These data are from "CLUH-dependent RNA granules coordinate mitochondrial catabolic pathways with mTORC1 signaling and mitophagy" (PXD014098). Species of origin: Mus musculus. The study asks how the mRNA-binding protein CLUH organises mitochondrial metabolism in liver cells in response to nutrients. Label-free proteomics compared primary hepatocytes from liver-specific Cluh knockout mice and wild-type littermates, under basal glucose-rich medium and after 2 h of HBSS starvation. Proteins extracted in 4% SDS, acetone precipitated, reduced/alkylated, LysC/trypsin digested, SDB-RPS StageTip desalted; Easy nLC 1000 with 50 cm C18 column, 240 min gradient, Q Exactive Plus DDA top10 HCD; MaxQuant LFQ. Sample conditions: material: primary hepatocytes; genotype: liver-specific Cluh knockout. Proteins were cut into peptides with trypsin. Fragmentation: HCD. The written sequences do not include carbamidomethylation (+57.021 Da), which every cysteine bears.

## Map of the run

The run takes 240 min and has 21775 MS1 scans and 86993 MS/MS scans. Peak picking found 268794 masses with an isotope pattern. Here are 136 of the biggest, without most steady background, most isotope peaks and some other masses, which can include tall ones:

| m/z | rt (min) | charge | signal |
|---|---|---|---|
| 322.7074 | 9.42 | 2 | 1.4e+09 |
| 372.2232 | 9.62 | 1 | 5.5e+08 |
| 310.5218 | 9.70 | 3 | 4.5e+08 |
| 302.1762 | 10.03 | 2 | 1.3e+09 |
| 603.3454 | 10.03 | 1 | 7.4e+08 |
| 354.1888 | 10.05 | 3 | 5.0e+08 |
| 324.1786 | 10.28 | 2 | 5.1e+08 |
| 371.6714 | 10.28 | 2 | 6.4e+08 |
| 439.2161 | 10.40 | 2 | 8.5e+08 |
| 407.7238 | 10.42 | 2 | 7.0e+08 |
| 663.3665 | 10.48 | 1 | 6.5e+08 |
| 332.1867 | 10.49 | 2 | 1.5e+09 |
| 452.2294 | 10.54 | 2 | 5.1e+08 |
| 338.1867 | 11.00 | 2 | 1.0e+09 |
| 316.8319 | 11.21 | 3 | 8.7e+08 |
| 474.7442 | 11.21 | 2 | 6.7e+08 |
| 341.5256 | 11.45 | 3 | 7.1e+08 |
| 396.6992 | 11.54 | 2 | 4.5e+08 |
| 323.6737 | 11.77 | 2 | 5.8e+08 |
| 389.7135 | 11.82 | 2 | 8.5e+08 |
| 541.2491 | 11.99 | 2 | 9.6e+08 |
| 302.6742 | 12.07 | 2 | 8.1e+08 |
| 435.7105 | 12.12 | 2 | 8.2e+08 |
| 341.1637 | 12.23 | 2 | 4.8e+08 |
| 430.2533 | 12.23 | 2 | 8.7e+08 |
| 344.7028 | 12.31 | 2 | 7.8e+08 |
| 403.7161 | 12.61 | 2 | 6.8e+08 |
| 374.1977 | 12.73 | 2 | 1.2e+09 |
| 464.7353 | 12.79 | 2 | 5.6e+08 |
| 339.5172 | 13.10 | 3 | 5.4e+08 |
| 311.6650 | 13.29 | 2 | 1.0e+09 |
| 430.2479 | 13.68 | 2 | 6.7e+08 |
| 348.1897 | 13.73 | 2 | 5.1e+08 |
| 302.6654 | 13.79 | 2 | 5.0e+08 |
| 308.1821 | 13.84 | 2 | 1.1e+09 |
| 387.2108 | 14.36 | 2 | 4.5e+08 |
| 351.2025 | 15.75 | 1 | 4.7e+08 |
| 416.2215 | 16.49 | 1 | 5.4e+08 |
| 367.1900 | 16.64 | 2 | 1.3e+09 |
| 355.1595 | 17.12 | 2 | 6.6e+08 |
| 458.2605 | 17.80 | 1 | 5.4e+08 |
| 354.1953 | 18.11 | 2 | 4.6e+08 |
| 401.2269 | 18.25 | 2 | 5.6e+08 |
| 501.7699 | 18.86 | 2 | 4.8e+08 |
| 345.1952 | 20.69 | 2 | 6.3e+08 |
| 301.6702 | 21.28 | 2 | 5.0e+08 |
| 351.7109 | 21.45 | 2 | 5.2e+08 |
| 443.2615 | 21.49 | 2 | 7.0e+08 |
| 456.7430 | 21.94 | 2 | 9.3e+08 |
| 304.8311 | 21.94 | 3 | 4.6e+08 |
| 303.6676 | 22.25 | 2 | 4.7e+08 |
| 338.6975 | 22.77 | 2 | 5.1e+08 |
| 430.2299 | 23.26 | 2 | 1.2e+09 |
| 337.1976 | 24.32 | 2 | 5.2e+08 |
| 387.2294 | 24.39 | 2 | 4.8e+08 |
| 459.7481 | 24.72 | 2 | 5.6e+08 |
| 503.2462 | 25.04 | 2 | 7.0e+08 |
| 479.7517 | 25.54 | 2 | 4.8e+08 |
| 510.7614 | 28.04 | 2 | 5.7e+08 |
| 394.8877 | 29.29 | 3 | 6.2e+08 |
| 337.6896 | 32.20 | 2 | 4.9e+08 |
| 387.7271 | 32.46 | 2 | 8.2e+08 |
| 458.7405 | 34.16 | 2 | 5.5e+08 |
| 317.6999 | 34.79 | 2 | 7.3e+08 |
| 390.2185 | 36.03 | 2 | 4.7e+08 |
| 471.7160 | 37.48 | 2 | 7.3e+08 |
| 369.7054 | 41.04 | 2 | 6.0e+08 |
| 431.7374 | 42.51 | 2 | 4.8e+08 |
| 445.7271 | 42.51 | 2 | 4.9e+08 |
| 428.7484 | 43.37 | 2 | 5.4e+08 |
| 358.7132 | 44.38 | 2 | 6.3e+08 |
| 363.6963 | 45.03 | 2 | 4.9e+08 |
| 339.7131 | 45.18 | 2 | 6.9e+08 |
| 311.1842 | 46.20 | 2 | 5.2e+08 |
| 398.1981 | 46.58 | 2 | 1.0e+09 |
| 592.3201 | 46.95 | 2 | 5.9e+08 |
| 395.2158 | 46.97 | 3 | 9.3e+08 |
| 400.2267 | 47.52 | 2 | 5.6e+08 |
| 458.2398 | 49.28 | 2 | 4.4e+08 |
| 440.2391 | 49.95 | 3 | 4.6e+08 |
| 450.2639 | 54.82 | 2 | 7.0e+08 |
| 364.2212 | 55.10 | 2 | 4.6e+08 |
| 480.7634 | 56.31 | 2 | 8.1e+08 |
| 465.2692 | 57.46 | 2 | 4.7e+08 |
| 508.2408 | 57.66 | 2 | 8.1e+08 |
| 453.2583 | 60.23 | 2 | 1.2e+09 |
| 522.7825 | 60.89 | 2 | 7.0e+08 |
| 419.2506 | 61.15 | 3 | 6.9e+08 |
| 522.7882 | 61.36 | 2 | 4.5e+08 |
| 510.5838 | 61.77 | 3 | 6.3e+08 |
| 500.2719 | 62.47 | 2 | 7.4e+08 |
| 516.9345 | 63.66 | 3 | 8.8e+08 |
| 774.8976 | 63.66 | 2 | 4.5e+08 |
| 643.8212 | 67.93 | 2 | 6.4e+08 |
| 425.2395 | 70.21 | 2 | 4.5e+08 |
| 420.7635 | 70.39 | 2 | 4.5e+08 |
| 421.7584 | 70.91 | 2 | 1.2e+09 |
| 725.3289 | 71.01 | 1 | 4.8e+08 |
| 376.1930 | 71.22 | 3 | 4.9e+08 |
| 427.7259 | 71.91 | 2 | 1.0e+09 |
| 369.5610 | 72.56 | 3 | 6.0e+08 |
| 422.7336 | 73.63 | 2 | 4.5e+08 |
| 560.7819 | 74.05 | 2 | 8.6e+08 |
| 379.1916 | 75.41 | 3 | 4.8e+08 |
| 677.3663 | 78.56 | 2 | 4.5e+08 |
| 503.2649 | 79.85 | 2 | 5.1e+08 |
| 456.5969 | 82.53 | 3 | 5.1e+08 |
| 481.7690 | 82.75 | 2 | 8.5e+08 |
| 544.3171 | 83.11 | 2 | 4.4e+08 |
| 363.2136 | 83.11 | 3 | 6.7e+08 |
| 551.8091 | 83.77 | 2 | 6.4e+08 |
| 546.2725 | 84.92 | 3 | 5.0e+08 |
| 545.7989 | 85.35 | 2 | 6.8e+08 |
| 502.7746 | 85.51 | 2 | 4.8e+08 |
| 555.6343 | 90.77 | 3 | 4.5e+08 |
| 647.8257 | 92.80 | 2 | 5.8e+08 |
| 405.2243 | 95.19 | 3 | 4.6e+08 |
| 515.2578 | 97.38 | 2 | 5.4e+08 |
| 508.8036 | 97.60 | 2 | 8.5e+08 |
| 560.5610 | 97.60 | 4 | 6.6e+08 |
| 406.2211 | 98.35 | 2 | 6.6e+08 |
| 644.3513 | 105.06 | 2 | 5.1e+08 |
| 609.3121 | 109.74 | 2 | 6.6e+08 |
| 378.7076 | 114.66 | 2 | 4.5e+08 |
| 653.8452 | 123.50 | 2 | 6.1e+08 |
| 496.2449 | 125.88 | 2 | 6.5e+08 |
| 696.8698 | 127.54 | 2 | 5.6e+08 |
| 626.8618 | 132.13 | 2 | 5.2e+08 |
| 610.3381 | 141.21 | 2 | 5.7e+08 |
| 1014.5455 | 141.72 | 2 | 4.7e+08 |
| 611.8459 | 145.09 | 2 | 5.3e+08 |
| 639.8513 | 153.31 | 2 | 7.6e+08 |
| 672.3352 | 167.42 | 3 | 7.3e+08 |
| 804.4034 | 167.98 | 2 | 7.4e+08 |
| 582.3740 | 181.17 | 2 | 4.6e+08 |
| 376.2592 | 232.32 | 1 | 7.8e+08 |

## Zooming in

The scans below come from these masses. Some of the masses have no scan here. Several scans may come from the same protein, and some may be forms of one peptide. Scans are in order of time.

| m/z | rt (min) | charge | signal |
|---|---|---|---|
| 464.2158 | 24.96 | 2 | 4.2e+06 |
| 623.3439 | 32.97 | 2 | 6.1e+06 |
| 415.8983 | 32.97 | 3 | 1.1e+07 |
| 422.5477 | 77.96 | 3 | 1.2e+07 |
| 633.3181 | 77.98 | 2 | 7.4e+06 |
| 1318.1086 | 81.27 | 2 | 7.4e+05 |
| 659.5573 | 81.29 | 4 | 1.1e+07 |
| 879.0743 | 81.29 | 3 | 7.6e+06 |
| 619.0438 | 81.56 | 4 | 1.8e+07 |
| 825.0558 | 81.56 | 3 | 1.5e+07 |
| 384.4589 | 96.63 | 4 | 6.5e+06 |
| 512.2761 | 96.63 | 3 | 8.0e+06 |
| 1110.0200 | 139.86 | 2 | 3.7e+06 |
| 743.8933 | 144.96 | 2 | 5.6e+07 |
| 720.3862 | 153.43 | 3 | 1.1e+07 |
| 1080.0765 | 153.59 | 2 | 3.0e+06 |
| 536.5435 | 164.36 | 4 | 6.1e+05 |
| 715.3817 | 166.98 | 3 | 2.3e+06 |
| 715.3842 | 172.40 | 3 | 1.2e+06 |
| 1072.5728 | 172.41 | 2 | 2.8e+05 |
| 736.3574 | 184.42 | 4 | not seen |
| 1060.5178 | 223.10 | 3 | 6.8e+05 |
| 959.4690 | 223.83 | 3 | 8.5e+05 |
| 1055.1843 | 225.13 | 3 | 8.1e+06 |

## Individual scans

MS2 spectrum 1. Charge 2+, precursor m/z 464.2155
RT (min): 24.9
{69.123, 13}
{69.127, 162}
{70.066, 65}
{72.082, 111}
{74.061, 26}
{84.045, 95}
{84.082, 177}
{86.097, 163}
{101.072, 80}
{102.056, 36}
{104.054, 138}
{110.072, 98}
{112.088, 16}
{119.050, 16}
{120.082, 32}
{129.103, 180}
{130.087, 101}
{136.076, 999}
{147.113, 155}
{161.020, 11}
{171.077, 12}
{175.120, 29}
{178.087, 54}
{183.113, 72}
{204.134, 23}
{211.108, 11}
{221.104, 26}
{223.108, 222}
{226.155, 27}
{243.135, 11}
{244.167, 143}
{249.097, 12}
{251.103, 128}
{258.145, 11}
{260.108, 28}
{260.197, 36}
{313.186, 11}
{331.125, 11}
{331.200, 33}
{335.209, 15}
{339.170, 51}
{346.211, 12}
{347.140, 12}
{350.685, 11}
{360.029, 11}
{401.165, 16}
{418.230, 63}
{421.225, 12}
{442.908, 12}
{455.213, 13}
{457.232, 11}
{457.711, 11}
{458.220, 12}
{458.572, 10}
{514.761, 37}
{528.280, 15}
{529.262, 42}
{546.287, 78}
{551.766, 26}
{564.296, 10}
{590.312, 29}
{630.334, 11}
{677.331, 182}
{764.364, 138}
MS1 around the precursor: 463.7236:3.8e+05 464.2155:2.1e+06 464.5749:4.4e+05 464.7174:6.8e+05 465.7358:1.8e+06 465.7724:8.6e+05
Peptide call: YSMQSSPK, probability 0.99
What each peak is: 70.066 (imm P), 84.045 (imm Q-NH3), 84.082 (imm K-NH3), 101.072 (imm Q), 104.054 (imm M), 129.103 (y1-H2O+), 130.087 (y1-NH3+), 136.076 (imm Y), 147.113 (y1+), 223.108 (a2+), 226.155 (y2-H2O+), 244.167 (y2+), 251.103 (b2+), 260.108 (int(MQ)), 313.186 (y3-H2O+), 331.200 (y3+), 339.170 (y6++), 347.140 (int(SMQ)), 418.230 (y4+), 455.213 (precursor-H2O++), 528.280 (y5-H2O+), 529.262 (y5-NH3+), 546.287 (y5+), 677.331 (y6+), 764.364 (y7+)

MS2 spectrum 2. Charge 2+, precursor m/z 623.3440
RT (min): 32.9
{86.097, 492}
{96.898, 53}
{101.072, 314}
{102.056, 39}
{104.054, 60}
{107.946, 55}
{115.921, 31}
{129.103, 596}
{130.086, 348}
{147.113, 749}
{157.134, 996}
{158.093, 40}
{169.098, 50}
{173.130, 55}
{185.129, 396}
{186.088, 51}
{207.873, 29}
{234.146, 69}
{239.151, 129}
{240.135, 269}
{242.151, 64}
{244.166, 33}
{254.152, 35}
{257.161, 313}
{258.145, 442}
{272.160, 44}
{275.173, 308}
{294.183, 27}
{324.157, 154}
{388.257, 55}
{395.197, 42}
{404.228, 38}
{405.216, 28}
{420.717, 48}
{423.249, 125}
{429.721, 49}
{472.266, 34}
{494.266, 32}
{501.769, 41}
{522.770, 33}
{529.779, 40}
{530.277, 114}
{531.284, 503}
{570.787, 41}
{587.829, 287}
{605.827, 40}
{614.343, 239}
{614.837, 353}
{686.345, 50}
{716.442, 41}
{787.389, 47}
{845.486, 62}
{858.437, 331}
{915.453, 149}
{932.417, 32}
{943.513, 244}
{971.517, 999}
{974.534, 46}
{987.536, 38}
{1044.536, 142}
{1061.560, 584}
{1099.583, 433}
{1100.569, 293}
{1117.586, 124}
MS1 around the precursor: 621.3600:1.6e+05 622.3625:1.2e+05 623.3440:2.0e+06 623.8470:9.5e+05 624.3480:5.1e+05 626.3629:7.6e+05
Peptide call: ALSEERTAIQK, probability 0.99
What each peak is: 86.097 (imm L/I), 101.072 (imm Q), 102.056 (imm E), 129.103 (y1-H2O+), 130.086 (y1-NH3+), 147.113 (y1+), 157.134 (a2+), 185.129 (b2+), 242.151 (int(IQ)), 244.166 (a3+), 254.152 (b3-H2O+), 257.161 (y2-H2O+), 258.145 (y2-NH3+), 272.160 (b3+), 275.173 (y2+), 388.257 (y3+), 420.717 (b8-H2O++), 423.249 (y7++), 429.721 (b8++), 522.770 (y9-NH3++), 531.284 (y9++), 587.829 (y10++), 614.343 (precursor-H2O++), 614.837 (precursor-NH3++), 686.345 (b6+), 716.442 (y6+), 787.389 (b7+), 845.486 (y7+), 858.437 (b8+), 971.517 (b9+), 974.534 (y8+), 1044.536 (y9-NH3+), 1061.560 (y9+), 1099.583 (b10+)

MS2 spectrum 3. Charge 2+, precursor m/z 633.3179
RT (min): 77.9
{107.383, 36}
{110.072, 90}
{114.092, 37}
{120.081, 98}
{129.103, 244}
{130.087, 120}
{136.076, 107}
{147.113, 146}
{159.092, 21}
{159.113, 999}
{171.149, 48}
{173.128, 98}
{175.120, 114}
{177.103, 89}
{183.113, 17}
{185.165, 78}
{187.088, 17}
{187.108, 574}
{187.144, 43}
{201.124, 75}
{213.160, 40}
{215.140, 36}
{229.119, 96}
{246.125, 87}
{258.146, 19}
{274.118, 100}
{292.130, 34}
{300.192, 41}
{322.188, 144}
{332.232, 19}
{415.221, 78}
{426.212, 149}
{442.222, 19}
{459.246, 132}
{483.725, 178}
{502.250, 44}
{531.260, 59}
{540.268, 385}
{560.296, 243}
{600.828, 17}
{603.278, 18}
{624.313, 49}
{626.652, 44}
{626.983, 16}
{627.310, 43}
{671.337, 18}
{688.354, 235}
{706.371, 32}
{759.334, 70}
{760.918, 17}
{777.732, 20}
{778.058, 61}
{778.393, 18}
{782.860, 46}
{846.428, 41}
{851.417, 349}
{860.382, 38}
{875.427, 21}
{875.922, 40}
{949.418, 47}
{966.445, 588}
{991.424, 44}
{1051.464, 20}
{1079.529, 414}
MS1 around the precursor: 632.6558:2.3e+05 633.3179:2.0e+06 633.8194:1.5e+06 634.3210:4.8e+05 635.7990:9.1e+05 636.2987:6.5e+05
Peptide call: SVIDYQTHFR, probability 0.99
What each peak is: 110.072 (imm H), 120.081 (imm F), 136.076 (imm Y), 159.113 (a2+), 175.120 (y1+), 185.165 (int(VI-CO)), 187.108 (b2+), 201.124 (int(ID-CO)), 213.160 (int(VI)), 229.119 (int(ID)), 292.130 (int(YQ)), 300.192 (b3+), 322.188 (y2+), 415.221 (b4+), 426.212 (y6++), 442.222 (y3-NH3+), 459.246 (y3+), 483.725 (y7++), 531.260 (y8-H2O++), 540.268 (y8++), 560.296 (y4+), 624.313 (precursor-H2O++), 688.354 (y5+), 851.417 (y6+), 949.418 (y7-NH3+), 966.445 (y7+), 1079.529 (y8+)

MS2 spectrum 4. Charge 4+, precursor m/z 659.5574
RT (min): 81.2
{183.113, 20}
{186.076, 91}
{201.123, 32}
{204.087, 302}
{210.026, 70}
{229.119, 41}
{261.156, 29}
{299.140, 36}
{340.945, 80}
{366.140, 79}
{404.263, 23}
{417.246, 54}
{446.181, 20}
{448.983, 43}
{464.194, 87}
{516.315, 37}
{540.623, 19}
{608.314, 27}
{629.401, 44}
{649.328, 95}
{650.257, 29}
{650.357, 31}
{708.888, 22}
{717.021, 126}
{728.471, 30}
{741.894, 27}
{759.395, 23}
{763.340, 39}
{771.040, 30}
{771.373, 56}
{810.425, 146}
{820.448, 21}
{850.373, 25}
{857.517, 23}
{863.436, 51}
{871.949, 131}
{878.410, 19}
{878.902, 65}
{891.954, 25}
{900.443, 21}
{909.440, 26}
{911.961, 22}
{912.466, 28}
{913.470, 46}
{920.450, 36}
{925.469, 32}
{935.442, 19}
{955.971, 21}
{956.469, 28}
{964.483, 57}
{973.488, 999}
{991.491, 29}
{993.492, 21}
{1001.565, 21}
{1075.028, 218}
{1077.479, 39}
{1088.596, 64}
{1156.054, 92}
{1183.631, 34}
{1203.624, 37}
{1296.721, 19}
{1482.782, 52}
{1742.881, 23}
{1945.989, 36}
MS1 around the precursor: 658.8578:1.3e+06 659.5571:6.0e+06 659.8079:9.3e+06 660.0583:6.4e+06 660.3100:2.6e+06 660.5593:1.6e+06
Peptide call: YYHGELSYLN(HexNAc2Hex3)VTRK, probability 0.90
What each peak is: 183.113 (int(LS-H2O)), 186.076 (HexNAc-H2O), 201.123 (int(LS)), 204.087 (HexNAc), 299.140 (a2+), 366.140 (HexHexNAc), 404.263 (y3+), 446.181 (b3-H2O+), 464.194 (b3+), 649.328 (Y1+++), 650.257 (b5+), 708.888 (y12++), 717.021 (Y2+++), 763.340 (b6+), 771.040 (Y3+++), 771.373 (Y3+++ isotope), 850.373 (b7+), 871.949 (Y0++), 973.488 (Y1++), 1075.028 (Y2++), 1156.054 (Y3++), 1742.881 (Y0+)

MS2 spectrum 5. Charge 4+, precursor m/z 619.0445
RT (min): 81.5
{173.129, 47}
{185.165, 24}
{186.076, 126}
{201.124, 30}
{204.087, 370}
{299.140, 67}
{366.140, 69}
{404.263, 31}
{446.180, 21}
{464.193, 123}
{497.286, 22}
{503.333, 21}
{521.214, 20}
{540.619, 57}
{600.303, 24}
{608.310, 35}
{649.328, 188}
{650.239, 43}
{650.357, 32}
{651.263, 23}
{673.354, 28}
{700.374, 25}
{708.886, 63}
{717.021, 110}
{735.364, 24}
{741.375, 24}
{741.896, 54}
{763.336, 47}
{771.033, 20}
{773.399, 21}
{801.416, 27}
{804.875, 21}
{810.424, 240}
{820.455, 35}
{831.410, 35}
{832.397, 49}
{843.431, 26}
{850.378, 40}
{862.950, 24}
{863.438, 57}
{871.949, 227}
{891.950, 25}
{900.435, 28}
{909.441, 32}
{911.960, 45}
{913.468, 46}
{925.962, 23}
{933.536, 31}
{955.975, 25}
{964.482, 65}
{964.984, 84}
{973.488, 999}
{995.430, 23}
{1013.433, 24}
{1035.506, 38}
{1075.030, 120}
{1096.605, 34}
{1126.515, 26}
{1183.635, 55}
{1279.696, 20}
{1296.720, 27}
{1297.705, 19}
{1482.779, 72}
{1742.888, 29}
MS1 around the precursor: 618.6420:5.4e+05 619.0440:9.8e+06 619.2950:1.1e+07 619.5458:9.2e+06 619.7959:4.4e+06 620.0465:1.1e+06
Peptide call: YYHGELSYLN(HexNAc2Hex2)VTRK, probability 0.90
What each peak is: 173.129 (int(LS-CO)), 186.076 (HexNAc-H2O), 201.124 (int(LS)), 204.087 (HexNAc), 299.140 (a2+), 366.140 (HexHexNAc), 404.263 (y3+), 446.180 (b3-H2O+), 464.193 (b3+), 503.333 (y4+), 521.214 (b4+), 649.328 (Y1+++), 700.374 (y12-NH3++), 708.886 (y12++), 717.021 (Y2+++), 763.336 (b6+), 771.033 (Y3+++), 850.378 (b7+), 871.949 (Y0++), 973.488 (Y1++), 995.430 (b8-H2O+), 1013.433 (b8+), 1075.030 (Y2++), 1126.515 (b9+), 1279.696 (y11+), 1742.888 (Y0+)

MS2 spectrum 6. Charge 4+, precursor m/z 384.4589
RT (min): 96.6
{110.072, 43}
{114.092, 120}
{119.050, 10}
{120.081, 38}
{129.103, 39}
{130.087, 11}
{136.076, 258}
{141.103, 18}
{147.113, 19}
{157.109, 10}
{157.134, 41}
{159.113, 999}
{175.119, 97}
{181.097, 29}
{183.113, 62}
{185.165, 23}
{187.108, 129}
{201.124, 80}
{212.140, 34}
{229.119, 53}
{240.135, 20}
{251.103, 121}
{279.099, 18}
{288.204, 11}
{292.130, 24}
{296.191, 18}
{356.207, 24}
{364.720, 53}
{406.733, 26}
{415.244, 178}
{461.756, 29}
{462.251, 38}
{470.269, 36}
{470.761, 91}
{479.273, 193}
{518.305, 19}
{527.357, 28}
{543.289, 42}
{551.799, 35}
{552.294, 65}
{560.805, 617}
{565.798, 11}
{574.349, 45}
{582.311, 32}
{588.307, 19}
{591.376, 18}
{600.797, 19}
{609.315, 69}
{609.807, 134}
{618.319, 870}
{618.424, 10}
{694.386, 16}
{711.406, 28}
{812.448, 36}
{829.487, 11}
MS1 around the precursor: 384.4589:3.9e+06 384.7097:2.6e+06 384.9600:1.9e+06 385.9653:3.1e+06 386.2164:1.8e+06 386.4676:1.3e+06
Compared with scan 3, this peptide measures about 269.19 Da heavier. Shared peaks include scan 3's b2+ and y1+. Shifted by that mass, divided by the ion's charge: that scan's y2+ to 591.376 (y4+ here), y4+ to 829.487 (y6+ here), y6++ to 560.805 (y8++ here), y7++ to 618.319 (y9++ here).
Peptide call: SVIDYQTHFRLR, probability 0.99
What each peak is: 110.072 (imm H), 120.081 (imm F), 136.076 (imm Y), 157.109 (y1-H2O+), 159.113 (a2+), 175.119 (y1+), 187.108 (b2+), 201.124 (int(ID-CO)), 229.119 (int(ID)), 251.103 (int(DY-CO)), 279.099 (int(DY)), 288.204 (y2+), 292.130 (int(YQ)), 296.191 (y4++), 356.207 (y5-NH3++), 364.720 (y5++), 406.733 (y6-NH3++), 415.244 (y6++), 470.269 (y7-H2O++), 470.761 (y7-NH3++), 479.273 (y7++), 551.799 (y8-H2O++), 552.294 (y8-NH3++), 560.805 (y8++), 574.349 (y4-NH3+), 591.376 (y4+), 609.315 (y9-H2O++), 609.807 (y9-NH3++), 618.319 (y9++), 711.406 (y5-NH3+), 812.448 (y6-NH3+), 829.487 (y6+)

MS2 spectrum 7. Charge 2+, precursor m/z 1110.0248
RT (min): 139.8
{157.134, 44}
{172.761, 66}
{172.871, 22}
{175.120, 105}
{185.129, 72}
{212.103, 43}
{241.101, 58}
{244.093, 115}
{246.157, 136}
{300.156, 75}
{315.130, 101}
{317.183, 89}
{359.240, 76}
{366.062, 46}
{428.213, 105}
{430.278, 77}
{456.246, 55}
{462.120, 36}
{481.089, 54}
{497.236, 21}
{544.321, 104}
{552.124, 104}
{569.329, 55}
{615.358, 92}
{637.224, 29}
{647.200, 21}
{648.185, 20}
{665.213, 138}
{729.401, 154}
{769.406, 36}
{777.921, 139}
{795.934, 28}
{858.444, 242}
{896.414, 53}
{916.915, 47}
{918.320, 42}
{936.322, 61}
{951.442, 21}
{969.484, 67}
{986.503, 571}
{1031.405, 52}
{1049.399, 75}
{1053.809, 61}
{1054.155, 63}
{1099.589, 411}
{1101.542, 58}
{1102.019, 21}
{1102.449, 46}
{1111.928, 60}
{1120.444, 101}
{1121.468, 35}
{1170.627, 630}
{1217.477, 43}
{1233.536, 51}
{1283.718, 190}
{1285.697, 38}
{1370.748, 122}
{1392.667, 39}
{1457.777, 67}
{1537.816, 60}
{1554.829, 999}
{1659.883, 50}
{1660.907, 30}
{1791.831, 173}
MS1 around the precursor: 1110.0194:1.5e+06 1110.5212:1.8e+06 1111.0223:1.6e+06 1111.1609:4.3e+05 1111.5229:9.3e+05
Peptide call: unknown

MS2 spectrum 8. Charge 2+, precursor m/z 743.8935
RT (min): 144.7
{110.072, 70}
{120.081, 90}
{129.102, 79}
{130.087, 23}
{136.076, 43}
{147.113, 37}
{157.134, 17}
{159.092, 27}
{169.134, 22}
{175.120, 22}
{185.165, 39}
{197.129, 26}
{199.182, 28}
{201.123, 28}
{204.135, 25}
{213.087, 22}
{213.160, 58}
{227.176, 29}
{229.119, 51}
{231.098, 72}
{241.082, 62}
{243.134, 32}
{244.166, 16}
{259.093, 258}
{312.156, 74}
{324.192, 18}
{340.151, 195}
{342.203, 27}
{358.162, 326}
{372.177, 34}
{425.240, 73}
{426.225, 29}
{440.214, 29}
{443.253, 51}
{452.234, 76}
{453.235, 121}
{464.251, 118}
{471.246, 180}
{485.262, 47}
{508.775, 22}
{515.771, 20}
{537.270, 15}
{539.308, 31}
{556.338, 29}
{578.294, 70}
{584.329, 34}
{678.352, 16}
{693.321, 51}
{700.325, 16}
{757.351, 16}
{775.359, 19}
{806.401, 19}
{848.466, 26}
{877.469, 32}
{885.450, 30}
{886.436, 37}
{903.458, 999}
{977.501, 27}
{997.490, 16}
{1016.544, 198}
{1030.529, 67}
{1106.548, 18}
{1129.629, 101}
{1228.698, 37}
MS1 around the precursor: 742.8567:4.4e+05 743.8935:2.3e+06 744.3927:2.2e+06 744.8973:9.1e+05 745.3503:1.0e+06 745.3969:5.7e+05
Peptide call: EEVLLPLDNPYGK, probability 0.99
What each peak is: 129.102 (y1-H2O+), 130.087 (y1-NH3+), 136.076 (imm Y), 147.113 (y1+), 185.165 (int(VL-CO)), 199.182 (int(LL-CO)), 201.123 (int(EV-CO)), 204.135 (y2+), 213.160 (int(VL)), 227.176 (int(LL)), 229.119 (int(EV)), 231.098 (a2+), 241.082 (b2-H2O+), 259.093 (b2+), 324.192 (int(EVL-H2O)), 340.151 (b3-H2O+), 342.203 (int(EVL)), 358.162 (b3+), 440.214 (int(PLDN)), 443.253 (a4+), 452.234 (y8++), 453.235 (b4-H2O+), 464.251 (y4+), 471.246 (b4+), 508.775 (y9++), 537.270 (int(PLDNP)), 556.338 (a5+), 578.294 (y5+), 584.329 (b5+), 693.321 (y6+), 806.401 (y7+), 885.450 (y8-H2O+), 886.436 (y8-NH3+), 903.458 (y8+), 1016.544 (y9+), 1129.629 (y10+), 1228.698 (y11+)

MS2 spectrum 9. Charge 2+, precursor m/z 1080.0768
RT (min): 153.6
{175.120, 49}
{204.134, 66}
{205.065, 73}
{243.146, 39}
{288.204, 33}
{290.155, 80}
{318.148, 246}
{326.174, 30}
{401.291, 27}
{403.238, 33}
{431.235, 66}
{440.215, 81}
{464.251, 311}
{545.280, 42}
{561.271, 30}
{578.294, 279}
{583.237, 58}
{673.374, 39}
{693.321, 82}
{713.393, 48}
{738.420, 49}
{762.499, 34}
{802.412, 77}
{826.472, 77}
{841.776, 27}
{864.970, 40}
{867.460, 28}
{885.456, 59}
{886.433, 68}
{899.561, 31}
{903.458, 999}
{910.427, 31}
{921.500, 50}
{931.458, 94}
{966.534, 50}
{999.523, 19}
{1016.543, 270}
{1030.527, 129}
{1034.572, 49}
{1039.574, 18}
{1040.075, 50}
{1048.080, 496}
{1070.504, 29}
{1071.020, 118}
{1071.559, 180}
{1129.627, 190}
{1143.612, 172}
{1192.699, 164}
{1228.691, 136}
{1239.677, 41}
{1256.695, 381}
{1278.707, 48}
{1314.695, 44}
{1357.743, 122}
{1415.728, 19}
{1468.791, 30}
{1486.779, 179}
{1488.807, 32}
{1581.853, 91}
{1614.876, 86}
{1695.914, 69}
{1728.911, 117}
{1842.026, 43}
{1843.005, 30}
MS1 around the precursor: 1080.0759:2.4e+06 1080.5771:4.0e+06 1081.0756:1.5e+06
Relative to scan 8, the neutral mass is about 672.37 Da heavier. Shared peaks include that scan's y2+, y4+, y5+, y6+, y8+, y9+, y10+ and y11+. Moved by the same mass: that scan's b2+ to 931.458 (b8+ here), b3+ to 1030.527 (b9+ here), b4+ to 1143.612 (b10+ here), b5+ to 1256.695 (b11+ here).
Peptide call: M(ox)GLINKEEVLLPLDNPYGK, probability 0.99
What each peak is: 204.134 (y2+), 205.065 (b2+), 243.146 (int(NK)), 290.155 (a3+), 318.148 (b3+), 326.174 (int(PLD)), 403.238 (a4+), 431.235 (b4+), 440.215 (int(PLDN)), 464.251 (y4+), 545.280 (b5+), 561.271 (y5-NH3+), 578.294 (y5+), 673.374 (b6+), 693.321 (y6+), 738.420 (b7-CH4SO+), 802.412 (b7+), 864.970 (y15++), 867.460 (b8-CH4SO+), 885.456 (y8-H2O+), 886.433 (y8-NH3+), 903.458 (y8+), 921.500 (y16++), 931.458 (b8+), 999.523 (y9-NH3+), 1016.543 (y9+), 1030.527 (b9+), 1048.080 (precursor-CH4SO++), 1071.559 (precursor-NH3++), 1129.627 (y10+), 1143.612 (b10+), 1192.699 (b11-CH4SO+), 1228.691 (y11+), 1239.677 (b11-NH3+), 1256.695 (b11+), 1357.743 (y12+), 1486.779 (y13+), 1581.853 (b14+), 1614.876 (y14+), 1695.914 (b15+), 1728.911 (y15+)

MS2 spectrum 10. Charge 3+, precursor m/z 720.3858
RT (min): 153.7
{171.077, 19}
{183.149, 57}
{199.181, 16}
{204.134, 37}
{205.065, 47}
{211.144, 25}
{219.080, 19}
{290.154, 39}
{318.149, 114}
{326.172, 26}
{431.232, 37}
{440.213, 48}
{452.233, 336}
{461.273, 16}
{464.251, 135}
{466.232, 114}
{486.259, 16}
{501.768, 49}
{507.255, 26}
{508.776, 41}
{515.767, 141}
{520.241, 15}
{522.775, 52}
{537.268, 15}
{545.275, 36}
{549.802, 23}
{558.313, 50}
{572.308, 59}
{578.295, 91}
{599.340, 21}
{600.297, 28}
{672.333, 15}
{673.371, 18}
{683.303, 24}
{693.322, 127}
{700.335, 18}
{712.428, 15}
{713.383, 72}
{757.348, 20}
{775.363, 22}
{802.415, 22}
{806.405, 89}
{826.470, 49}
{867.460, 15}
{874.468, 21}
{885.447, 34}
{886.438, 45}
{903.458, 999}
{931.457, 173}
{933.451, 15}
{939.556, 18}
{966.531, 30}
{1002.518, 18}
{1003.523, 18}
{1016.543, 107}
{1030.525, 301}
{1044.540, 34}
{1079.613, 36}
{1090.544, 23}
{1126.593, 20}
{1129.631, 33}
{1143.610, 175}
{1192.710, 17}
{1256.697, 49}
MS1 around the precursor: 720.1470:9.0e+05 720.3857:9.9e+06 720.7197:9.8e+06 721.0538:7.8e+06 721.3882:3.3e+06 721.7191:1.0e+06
The same neutral mass as scan 9, in a different charge state and at about the same time. The peaks in common include that scan's b11+, y2+, y4+, y5+, y6+, y8+, y9+ and y10+.
Peptide call: M(ox)GLINKEEVLLPLDNPYGK, probability 0.99
What each peak is: 183.149 (int(LP-CO)), 204.134 (y2+), 205.065 (b2+), 211.144 (int(LP)), 290.154 (a3+), 318.149 (b3+), 326.172 (int(PLD)), 431.232 (b4+), 440.213 (int(PLDN)), 452.233 (y8++), 464.251 (y4+), 466.232 (b8++), 486.259 (int(KEEV)), 507.255 (b9-NH3++), 508.776 (y9++), 515.767 (b9++), 537.268 (int(PLDNP)), 545.275 (b5+), 572.308 (b10++), 578.295 (y5+), 673.371 (b6+), 693.322 (y6+), 700.335 (int(PLDNPY)), 802.415 (b7+), 806.405 (y7+), 867.460 (b8-CH4SO+), 885.447 (y8-H2O+), 886.438 (y8-NH3+), 903.458 (y8+), 931.457 (b8+), 966.531 (b9-CH4SO+), 1016.543 (y9+), 1030.525 (b9+), 1079.613 (b10-CH4SO+), 1126.593 (b10-NH3+), 1129.631 (y10+), 1143.610 (b10+), 1256.697 (b11+)

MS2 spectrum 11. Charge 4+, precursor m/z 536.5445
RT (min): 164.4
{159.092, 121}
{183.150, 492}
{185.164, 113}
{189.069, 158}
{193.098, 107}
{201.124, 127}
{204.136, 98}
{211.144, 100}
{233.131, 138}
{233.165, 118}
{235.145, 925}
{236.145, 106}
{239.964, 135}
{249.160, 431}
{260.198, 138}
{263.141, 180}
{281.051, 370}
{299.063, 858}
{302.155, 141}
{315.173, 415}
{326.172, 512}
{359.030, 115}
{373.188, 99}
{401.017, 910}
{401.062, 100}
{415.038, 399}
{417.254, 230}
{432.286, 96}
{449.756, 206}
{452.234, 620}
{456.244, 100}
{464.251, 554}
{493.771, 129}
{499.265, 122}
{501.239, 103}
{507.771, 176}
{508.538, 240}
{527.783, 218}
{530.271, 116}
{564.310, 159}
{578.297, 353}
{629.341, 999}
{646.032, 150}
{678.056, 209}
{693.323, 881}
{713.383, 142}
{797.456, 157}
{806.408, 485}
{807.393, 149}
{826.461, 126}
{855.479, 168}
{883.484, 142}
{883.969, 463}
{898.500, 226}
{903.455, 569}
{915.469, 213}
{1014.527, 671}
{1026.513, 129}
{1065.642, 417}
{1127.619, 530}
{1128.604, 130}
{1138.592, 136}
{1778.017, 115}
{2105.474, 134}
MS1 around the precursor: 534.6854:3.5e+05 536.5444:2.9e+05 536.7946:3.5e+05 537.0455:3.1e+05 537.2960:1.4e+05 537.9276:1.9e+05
Relative to scan 10, this peptide measures about 15.99 Da lighter. Recurring here: scan 10's y2+, y4+, y5+, y6+, y7+, y8+ and y8++. Shifted by that mass, divided by the ion's charge: scan 10's b3+ to 302.155, b8+ to 915.469, b9+ to 1014.527, b9++ to 507.771, b10+ to 1127.619.
Peptide call: MGLINKEEVLLPLDNPYGK, probability 0.99
What each peak is: 189.069 (b2+), 204.136 (y2+), 302.155 (b3+), 326.172 (int(PLD)), 452.234 (y8++), 464.251 (y4+), 507.771 (b9++), 564.310 (b10++), 578.297 (y5+), 693.323 (y6+), 806.408 (y7+), 903.455 (y8+), 915.469 (b8+), 1014.527 (b9+), 1127.619 (b10+)

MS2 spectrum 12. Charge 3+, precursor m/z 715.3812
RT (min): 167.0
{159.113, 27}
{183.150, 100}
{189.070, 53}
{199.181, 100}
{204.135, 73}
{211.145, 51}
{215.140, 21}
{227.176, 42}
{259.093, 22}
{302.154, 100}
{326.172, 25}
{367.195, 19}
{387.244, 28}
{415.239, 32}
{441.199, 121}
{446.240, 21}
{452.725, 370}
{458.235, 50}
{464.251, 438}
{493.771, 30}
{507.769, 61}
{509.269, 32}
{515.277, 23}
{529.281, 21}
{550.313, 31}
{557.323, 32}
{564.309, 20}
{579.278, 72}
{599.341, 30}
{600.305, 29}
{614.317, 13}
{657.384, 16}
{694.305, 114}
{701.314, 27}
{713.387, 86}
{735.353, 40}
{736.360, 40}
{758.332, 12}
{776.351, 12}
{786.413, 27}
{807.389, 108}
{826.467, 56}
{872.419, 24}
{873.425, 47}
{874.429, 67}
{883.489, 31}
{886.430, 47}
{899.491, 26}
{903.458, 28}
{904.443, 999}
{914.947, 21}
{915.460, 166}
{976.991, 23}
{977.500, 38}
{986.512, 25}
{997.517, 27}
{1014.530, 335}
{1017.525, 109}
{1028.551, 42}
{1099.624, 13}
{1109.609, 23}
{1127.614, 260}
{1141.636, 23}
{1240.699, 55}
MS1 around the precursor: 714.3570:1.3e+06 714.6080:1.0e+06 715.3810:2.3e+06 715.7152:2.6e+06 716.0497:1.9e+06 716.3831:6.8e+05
Compared with scan 11, the neutral mass is about 0.97 Da heavier. The peaks in common include that scan's b3+, b8+, b9+, b9++, b10+, b10++, y2+ and y4+. Moved by the same mass, divided by the ion's charge: scan 11's y5+ to 579.278, y6+ to 694.305, y7+ to 807.389, y8+ to 904.443, y8++ to 452.725.
Peptide call: MGLINKEEVLLPLDN(deam)PYGK, probability 0.99
What each peak is: 183.150 (int(LP-CO)), 189.070 (b2+), 199.181 (int(LI-CO)), 204.135 (y2+), 211.145 (int(LP)), 227.176 (int(LI)), 259.093 (int(EE)), 302.154 (b3+), 326.172 (int(PLD)), 367.195 (y3+), 387.244 (a4+), 415.239 (b4+), 441.199 (int(PLDN(deam))), 446.240 (y4-H2O+), 452.725 (y8++), 458.235 (b8++), 464.251 (y4+), 507.769 (b9++), 509.269 (y9++), 529.281 (b5+), 564.309 (b10++), 579.278 (y5+), 694.305 (y6+), 701.314 (int(PLDN(deam)PY)), 786.413 (b7+), 807.389 (y7+), 886.430 (y8-H2O+), 904.443 (y8+), 915.460 (b8+), 1014.530 (b9+), 1017.525 (y9+), 1099.624 (a10+), 1109.609 (b10-H2O+), 1127.614 (b10+), 1240.699 (b11+)

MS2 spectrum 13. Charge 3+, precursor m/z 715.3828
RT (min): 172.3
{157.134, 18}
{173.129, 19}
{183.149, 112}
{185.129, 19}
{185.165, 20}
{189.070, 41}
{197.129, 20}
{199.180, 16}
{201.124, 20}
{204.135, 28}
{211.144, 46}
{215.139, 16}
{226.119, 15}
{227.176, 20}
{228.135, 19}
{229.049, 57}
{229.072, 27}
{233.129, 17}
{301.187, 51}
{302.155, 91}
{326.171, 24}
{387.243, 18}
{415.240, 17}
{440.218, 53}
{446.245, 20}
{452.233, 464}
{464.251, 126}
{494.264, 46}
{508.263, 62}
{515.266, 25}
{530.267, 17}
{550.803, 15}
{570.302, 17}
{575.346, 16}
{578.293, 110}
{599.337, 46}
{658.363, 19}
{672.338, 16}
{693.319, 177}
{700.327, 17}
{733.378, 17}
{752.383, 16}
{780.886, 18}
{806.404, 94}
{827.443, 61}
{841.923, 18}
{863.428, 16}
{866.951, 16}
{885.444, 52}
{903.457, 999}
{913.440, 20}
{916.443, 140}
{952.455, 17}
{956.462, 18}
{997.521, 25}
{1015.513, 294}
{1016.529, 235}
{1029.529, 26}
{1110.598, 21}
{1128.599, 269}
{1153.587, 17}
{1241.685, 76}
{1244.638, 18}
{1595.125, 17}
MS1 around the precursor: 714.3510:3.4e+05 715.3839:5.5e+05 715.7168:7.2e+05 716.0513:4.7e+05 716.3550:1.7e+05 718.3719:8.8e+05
The same precursor as scan 12, but 5 min later. A modification may sit on another residue here, which would move the fragments between the two sites. Shared peaks include scan 12's b2+, b3+, b4+, y2+ and y4+.
Peptide call: MGLIN(deam)KEEVLLPLDNPYGK, probability 0.98
What each peak is: 183.149 (int(LP-CO)), 189.070 (b2+), 199.180 (int(LI-CO)), 204.135 (y2+), 211.144 (int(LP)), 227.176 (int(LI)), 302.155 (b3+), 326.171 (int(PLD)), 387.243 (a4+), 415.240 (b4+), 440.218 (int(PLDN)), 452.233 (y8++), 464.251 (y4+), 508.263 (b9++), 530.267 (b5+), 578.293 (y5+), 658.363 (b6+), 693.319 (y6+), 700.327 (int(PLDNPY)), 806.404 (y7+), 885.444 (y8-H2O+), 903.457 (y8+), 916.443 (b8+), 1015.513 (b9+), 1016.529 (y9+), 1110.598 (b10-H2O+), 1128.599 (b10+), 1241.685 (b11+)

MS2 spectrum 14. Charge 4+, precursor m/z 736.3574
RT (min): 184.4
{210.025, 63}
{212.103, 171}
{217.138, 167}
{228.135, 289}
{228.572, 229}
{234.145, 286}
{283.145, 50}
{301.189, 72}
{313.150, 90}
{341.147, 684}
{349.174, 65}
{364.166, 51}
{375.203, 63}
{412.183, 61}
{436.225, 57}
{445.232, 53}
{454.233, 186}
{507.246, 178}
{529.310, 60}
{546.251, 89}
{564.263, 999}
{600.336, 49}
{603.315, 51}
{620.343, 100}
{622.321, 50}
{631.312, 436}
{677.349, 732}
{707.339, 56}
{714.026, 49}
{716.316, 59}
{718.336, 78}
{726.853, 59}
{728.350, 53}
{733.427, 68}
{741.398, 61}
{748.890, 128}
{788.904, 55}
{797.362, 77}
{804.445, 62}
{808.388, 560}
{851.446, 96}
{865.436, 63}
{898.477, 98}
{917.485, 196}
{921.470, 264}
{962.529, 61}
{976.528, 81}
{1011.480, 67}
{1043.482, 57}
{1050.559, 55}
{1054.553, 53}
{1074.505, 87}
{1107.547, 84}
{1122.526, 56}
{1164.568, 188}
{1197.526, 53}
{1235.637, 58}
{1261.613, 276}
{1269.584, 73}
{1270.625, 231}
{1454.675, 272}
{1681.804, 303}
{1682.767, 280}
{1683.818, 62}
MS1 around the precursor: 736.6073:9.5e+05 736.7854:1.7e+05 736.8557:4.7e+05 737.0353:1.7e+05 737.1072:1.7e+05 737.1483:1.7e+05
Peptide call: NIFSFYLNRDPEGQPGGELMLGGTDSK, probability 0.99
What each peak is: 212.103 (int(PGG)), 228.135 (b2+), 234.145 (y2+), 341.147 (int(PGGE)), 349.174 (y3+), 375.203 (b3+), 412.183 (int(PEGQ)), 454.233 (int(PGGEL)), 507.246 (y5+), 546.251 (y6-H2O+), 564.263 (y6+), 631.312 (y13++), 677.349 (y7+), 808.388 (y8+), 921.470 (y9+), 1011.480 (b18++), 1107.547 (y11+), 1164.568 (y12+), 1261.613 (y13+), 1270.625 (b10+), 1681.804 (b14+)

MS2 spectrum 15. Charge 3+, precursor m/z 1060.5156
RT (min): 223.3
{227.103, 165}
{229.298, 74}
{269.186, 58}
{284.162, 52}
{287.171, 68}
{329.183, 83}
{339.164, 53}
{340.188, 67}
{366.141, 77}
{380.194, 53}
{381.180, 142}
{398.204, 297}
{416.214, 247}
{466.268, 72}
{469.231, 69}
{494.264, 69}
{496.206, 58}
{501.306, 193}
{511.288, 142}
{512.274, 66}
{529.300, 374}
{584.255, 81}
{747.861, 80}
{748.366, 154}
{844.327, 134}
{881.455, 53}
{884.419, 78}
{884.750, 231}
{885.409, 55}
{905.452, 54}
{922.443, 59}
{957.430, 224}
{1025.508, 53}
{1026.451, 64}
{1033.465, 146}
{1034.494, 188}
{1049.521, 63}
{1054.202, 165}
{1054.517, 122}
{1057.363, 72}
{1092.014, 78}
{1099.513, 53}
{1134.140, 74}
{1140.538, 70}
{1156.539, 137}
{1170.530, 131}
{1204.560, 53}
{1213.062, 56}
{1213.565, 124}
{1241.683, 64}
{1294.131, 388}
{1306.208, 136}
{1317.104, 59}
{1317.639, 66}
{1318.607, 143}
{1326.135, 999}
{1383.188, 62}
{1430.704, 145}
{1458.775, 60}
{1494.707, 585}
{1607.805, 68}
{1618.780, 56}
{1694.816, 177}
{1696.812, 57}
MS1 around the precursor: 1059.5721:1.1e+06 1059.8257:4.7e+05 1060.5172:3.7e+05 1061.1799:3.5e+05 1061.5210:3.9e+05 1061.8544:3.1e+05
Peptide call: SLSQLPEIEDMEISLPNIHYFNIDM(ox)SK, probability 0.99
What each peak is: 227.103 (int(PE)), 329.183 (int(LSQ)), 340.188 (int(LPE)), 381.180 (y3+), 398.204 (b4-H2O+), 416.214 (b4+), 469.231 (int(PEIE)), 496.206 (y4+), 501.306 (a5+), 511.288 (b5-H2O+), 512.274 (b5-NH3+), 529.300 (b5+), 584.255 (int(PEIED)), 747.861 (y12++), 1025.508 (y17-H2O++), 1033.465 (y8+), 1034.494 (y17++), 1054.517 (precursor-H2O+++), 1092.014 (y18++), 1156.539 (y19++), 1170.530 (y9+), 1204.560 (y20-NH3++), 1213.062 (y20++), 1213.565 (y20++ isotope), 1294.131 (y22-CH4SO++), 1317.104 (y22-H2O++), 1326.135 (y22++), 1430.704 (y12-CH4SO+), 1494.707 (y12+), 1607.805 (y13+), 1694.816 (y14+)

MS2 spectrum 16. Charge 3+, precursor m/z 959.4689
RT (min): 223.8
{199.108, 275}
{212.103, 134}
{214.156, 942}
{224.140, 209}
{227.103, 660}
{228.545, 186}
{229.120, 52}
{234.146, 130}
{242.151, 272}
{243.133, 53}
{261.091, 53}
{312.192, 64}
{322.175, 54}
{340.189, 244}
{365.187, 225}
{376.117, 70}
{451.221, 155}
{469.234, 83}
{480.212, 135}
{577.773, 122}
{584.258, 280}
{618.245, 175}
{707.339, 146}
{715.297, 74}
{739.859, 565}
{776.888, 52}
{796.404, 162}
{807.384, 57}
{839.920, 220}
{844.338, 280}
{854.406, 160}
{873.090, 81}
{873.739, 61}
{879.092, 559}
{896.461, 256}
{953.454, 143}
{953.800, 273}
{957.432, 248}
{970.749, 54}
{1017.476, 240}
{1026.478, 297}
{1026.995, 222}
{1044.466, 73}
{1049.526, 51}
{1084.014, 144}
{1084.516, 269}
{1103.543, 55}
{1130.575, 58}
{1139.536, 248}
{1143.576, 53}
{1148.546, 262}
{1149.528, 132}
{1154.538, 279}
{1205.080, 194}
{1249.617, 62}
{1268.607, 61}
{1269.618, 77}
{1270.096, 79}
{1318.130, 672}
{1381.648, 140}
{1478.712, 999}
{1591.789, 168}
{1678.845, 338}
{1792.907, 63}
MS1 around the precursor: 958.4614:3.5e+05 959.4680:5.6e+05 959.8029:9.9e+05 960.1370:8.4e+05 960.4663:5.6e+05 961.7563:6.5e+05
Peptide call: QLPEIEDMEISLPNIHYFNIDMSK, probability 0.99
What each peak is: 199.108 (int(PE-CO)), 212.103 (int(PN)), 214.156 (a2+), 224.140 (b2-H2O+), 227.103 (int(PE)), 229.120 (int(ID)), 234.146 (y2+), 242.151 (b2+), 243.133 (int(EI)), 261.091 (int(ME)), 322.175 (b3-NH3+), 340.189 (int(LPE)), 365.187 (y3+), 376.117 (int(EDM)), 451.221 (b4-NH3+), 469.234 (int(PEIE)), 480.212 (y4+), 577.773 (y9++), 584.258 (int(PEIED)), 707.339 (y6+), 715.297 (int(PEIEDM)), 739.859 (y12++), 796.404 (y13++), 807.384 (b7-H2O+), 839.920 (y14++), 854.406 (y7+), 879.092 (y22+++), 896.461 (y15++), 953.454 (precursor-H2O+++), 953.800 (precursor-NH3+++), 1017.476 (y8+), 1084.014 (y18++), 1084.516 (y18++ isotope), 1139.536 (y19-H2O++), 1148.546 (y19++), 1154.538 (y9+), 1205.080 (y20++), 1249.617 (y10-H2O+), 1269.618 (y21++), 1318.130 (y22++), 1381.648 (y11+), 1478.712 (y12+), 1591.789 (y13+), 1678.845 (y14+)

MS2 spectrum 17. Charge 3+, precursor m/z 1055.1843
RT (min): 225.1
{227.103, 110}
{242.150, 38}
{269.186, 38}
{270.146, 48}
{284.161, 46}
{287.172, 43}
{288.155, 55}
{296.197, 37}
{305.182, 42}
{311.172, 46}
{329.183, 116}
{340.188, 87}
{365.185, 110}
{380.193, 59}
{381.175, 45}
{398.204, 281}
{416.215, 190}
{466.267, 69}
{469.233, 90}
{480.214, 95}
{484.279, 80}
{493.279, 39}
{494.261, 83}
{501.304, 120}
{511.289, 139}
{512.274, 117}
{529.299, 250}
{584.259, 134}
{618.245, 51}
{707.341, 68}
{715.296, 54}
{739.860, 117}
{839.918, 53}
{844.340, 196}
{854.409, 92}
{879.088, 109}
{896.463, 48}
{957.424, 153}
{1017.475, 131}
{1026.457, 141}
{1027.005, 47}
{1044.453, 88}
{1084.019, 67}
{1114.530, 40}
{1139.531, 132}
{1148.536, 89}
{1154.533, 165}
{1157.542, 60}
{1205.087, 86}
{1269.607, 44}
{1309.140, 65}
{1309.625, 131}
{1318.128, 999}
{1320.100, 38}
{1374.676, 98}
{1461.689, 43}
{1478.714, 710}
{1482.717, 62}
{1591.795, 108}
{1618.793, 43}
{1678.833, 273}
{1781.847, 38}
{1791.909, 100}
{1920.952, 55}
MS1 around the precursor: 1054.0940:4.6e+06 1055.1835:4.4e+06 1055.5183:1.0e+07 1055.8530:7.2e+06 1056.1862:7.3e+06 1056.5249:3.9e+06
Against scan 15, this peptide measures about 15.99 Da lighter. Shared peaks include that scan's b4+ and b5+. Moved by the same mass: scan 15's y3+ to 365.185, y4+ to 480.214, y8+ to 1017.475, y9+ to 1154.533, y12+ to 1478.714.
Peptide call: SLSQLPEIEDMEISLPNIHYFNIDMSK, probability 0.99
What each peak is: 227.103 (int(PE)), 242.150 (int(QL)), 270.146 (b3-H2O+), 288.155 (b3+), 311.172 (int(LSQ-H2O)), 329.183 (int(LSQ)), 340.188 (int(LPE)), 365.185 (y3+), 398.204 (b4-H2O+), 416.215 (b4+), 469.233 (int(PEIE)), 480.214 (y4+), 501.304 (a5+), 511.289 (b5-H2O+), 512.274 (b5-NH3+), 529.299 (b5+), 584.259 (int(PEIED)), 707.341 (y6+), 715.296 (int(PEIEDM)), 739.860 (y12++), 839.918 (y14++), 854.409 (y7+), 896.463 (y15++), 1017.475 (y8+), 1084.019 (y18++), 1139.531 (y19-H2O++), 1148.536 (y19++), 1154.533 (y9+), 1205.087 (y20++), 1269.607 (y21++), 1309.625 (y22-NH3++), 1318.128 (y22++), 1374.676 (y23++), 1461.689 (y12-NH3+), 1478.714 (y12+), 1591.795 (y13+), 1678.833 (y14+), 1791.909 (y15+), 1920.952 (y16+)

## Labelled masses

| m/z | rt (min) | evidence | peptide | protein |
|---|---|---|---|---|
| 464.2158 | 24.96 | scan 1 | YSMQSSPK | Ctsd |
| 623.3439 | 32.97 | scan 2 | ALSEERTAIQK | Uso1 |
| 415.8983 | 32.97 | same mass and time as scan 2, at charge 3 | ALSEERTAIQK | Uso1 |
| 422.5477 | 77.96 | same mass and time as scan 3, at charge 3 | SVIDYQTHFR | Tmed7 |
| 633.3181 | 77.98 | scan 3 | SVIDYQTHFR | Tmed7 |
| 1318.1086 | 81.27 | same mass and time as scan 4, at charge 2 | YYHGELSYLN(HexNAc2Hex3)VTRK | Ctsd |
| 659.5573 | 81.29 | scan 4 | YYHGELSYLN(HexNAc2Hex3)VTRK | Ctsd |
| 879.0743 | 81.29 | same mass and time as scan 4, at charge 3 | YYHGELSYLN(HexNAc2Hex3)VTRK | Ctsd |
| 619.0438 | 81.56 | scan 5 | YYHGELSYLN(HexNAc2Hex2)VTRK | Ctsd |
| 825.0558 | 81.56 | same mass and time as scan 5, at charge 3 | YYHGELSYLN(HexNAc2Hex2)VTRK | Ctsd |
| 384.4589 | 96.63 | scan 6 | SVIDYQTHFRLR | Tmed7 |
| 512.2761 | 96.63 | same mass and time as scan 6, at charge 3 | SVIDYQTHFRLR | Tmed7 |
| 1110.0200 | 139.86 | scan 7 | unknown | - |
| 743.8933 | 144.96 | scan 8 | EEVLLPLDNPYGK | Uox |
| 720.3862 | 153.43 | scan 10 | M(ox)GLINKEEVLLPLDNPYGK | Uox |
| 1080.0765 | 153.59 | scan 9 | M(ox)GLINKEEVLLPLDNPYGK | Uox |
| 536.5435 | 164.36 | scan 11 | MGLINKEEVLLPLDNPYGK | Uox |
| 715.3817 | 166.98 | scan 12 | MGLINKEEVLLPLDN(deam)PYGK | Uox |
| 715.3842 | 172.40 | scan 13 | MGLIN(deam)KEEVLLPLDNPYGK | Uox |
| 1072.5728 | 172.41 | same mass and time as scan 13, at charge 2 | MGLIN(deam)KEEVLLPLDNPYGK | Uox |
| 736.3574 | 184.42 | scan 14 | NIFSFYLNRDPEGQPGGELMLGGTDSK | Ctsd |
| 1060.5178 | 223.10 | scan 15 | SLSQLPEIEDMEISLPNIHYFNIDM(ox)SK | Uox |
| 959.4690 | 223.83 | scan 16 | QLPEIEDMEISLPNIHYFNIDMSK | Uox |
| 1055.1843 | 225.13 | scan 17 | SLSQLPEIEDMEISLPNIHYFNIDMSK | Uox |

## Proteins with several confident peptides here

- Scans 1, 4, 5 and 14: 3 peptides of Cathepsin D (Ctsd, P18242). These scans cover residues 55-62 and 225-265 of its 410 residues.
- Scans 3 and 6: 2 peptides of Transmembrane emp24 domain-containing protein 7 (Tmed7, D3YZZ5). These scans cover residues 160-171 of its 224 residues.
- Scans 8, 9, 10, 11, 12, 13, 15, 16 and 17: 4 peptides of Uricase (Uox, P25688). These scans cover residues 245-290 of its 303 residues.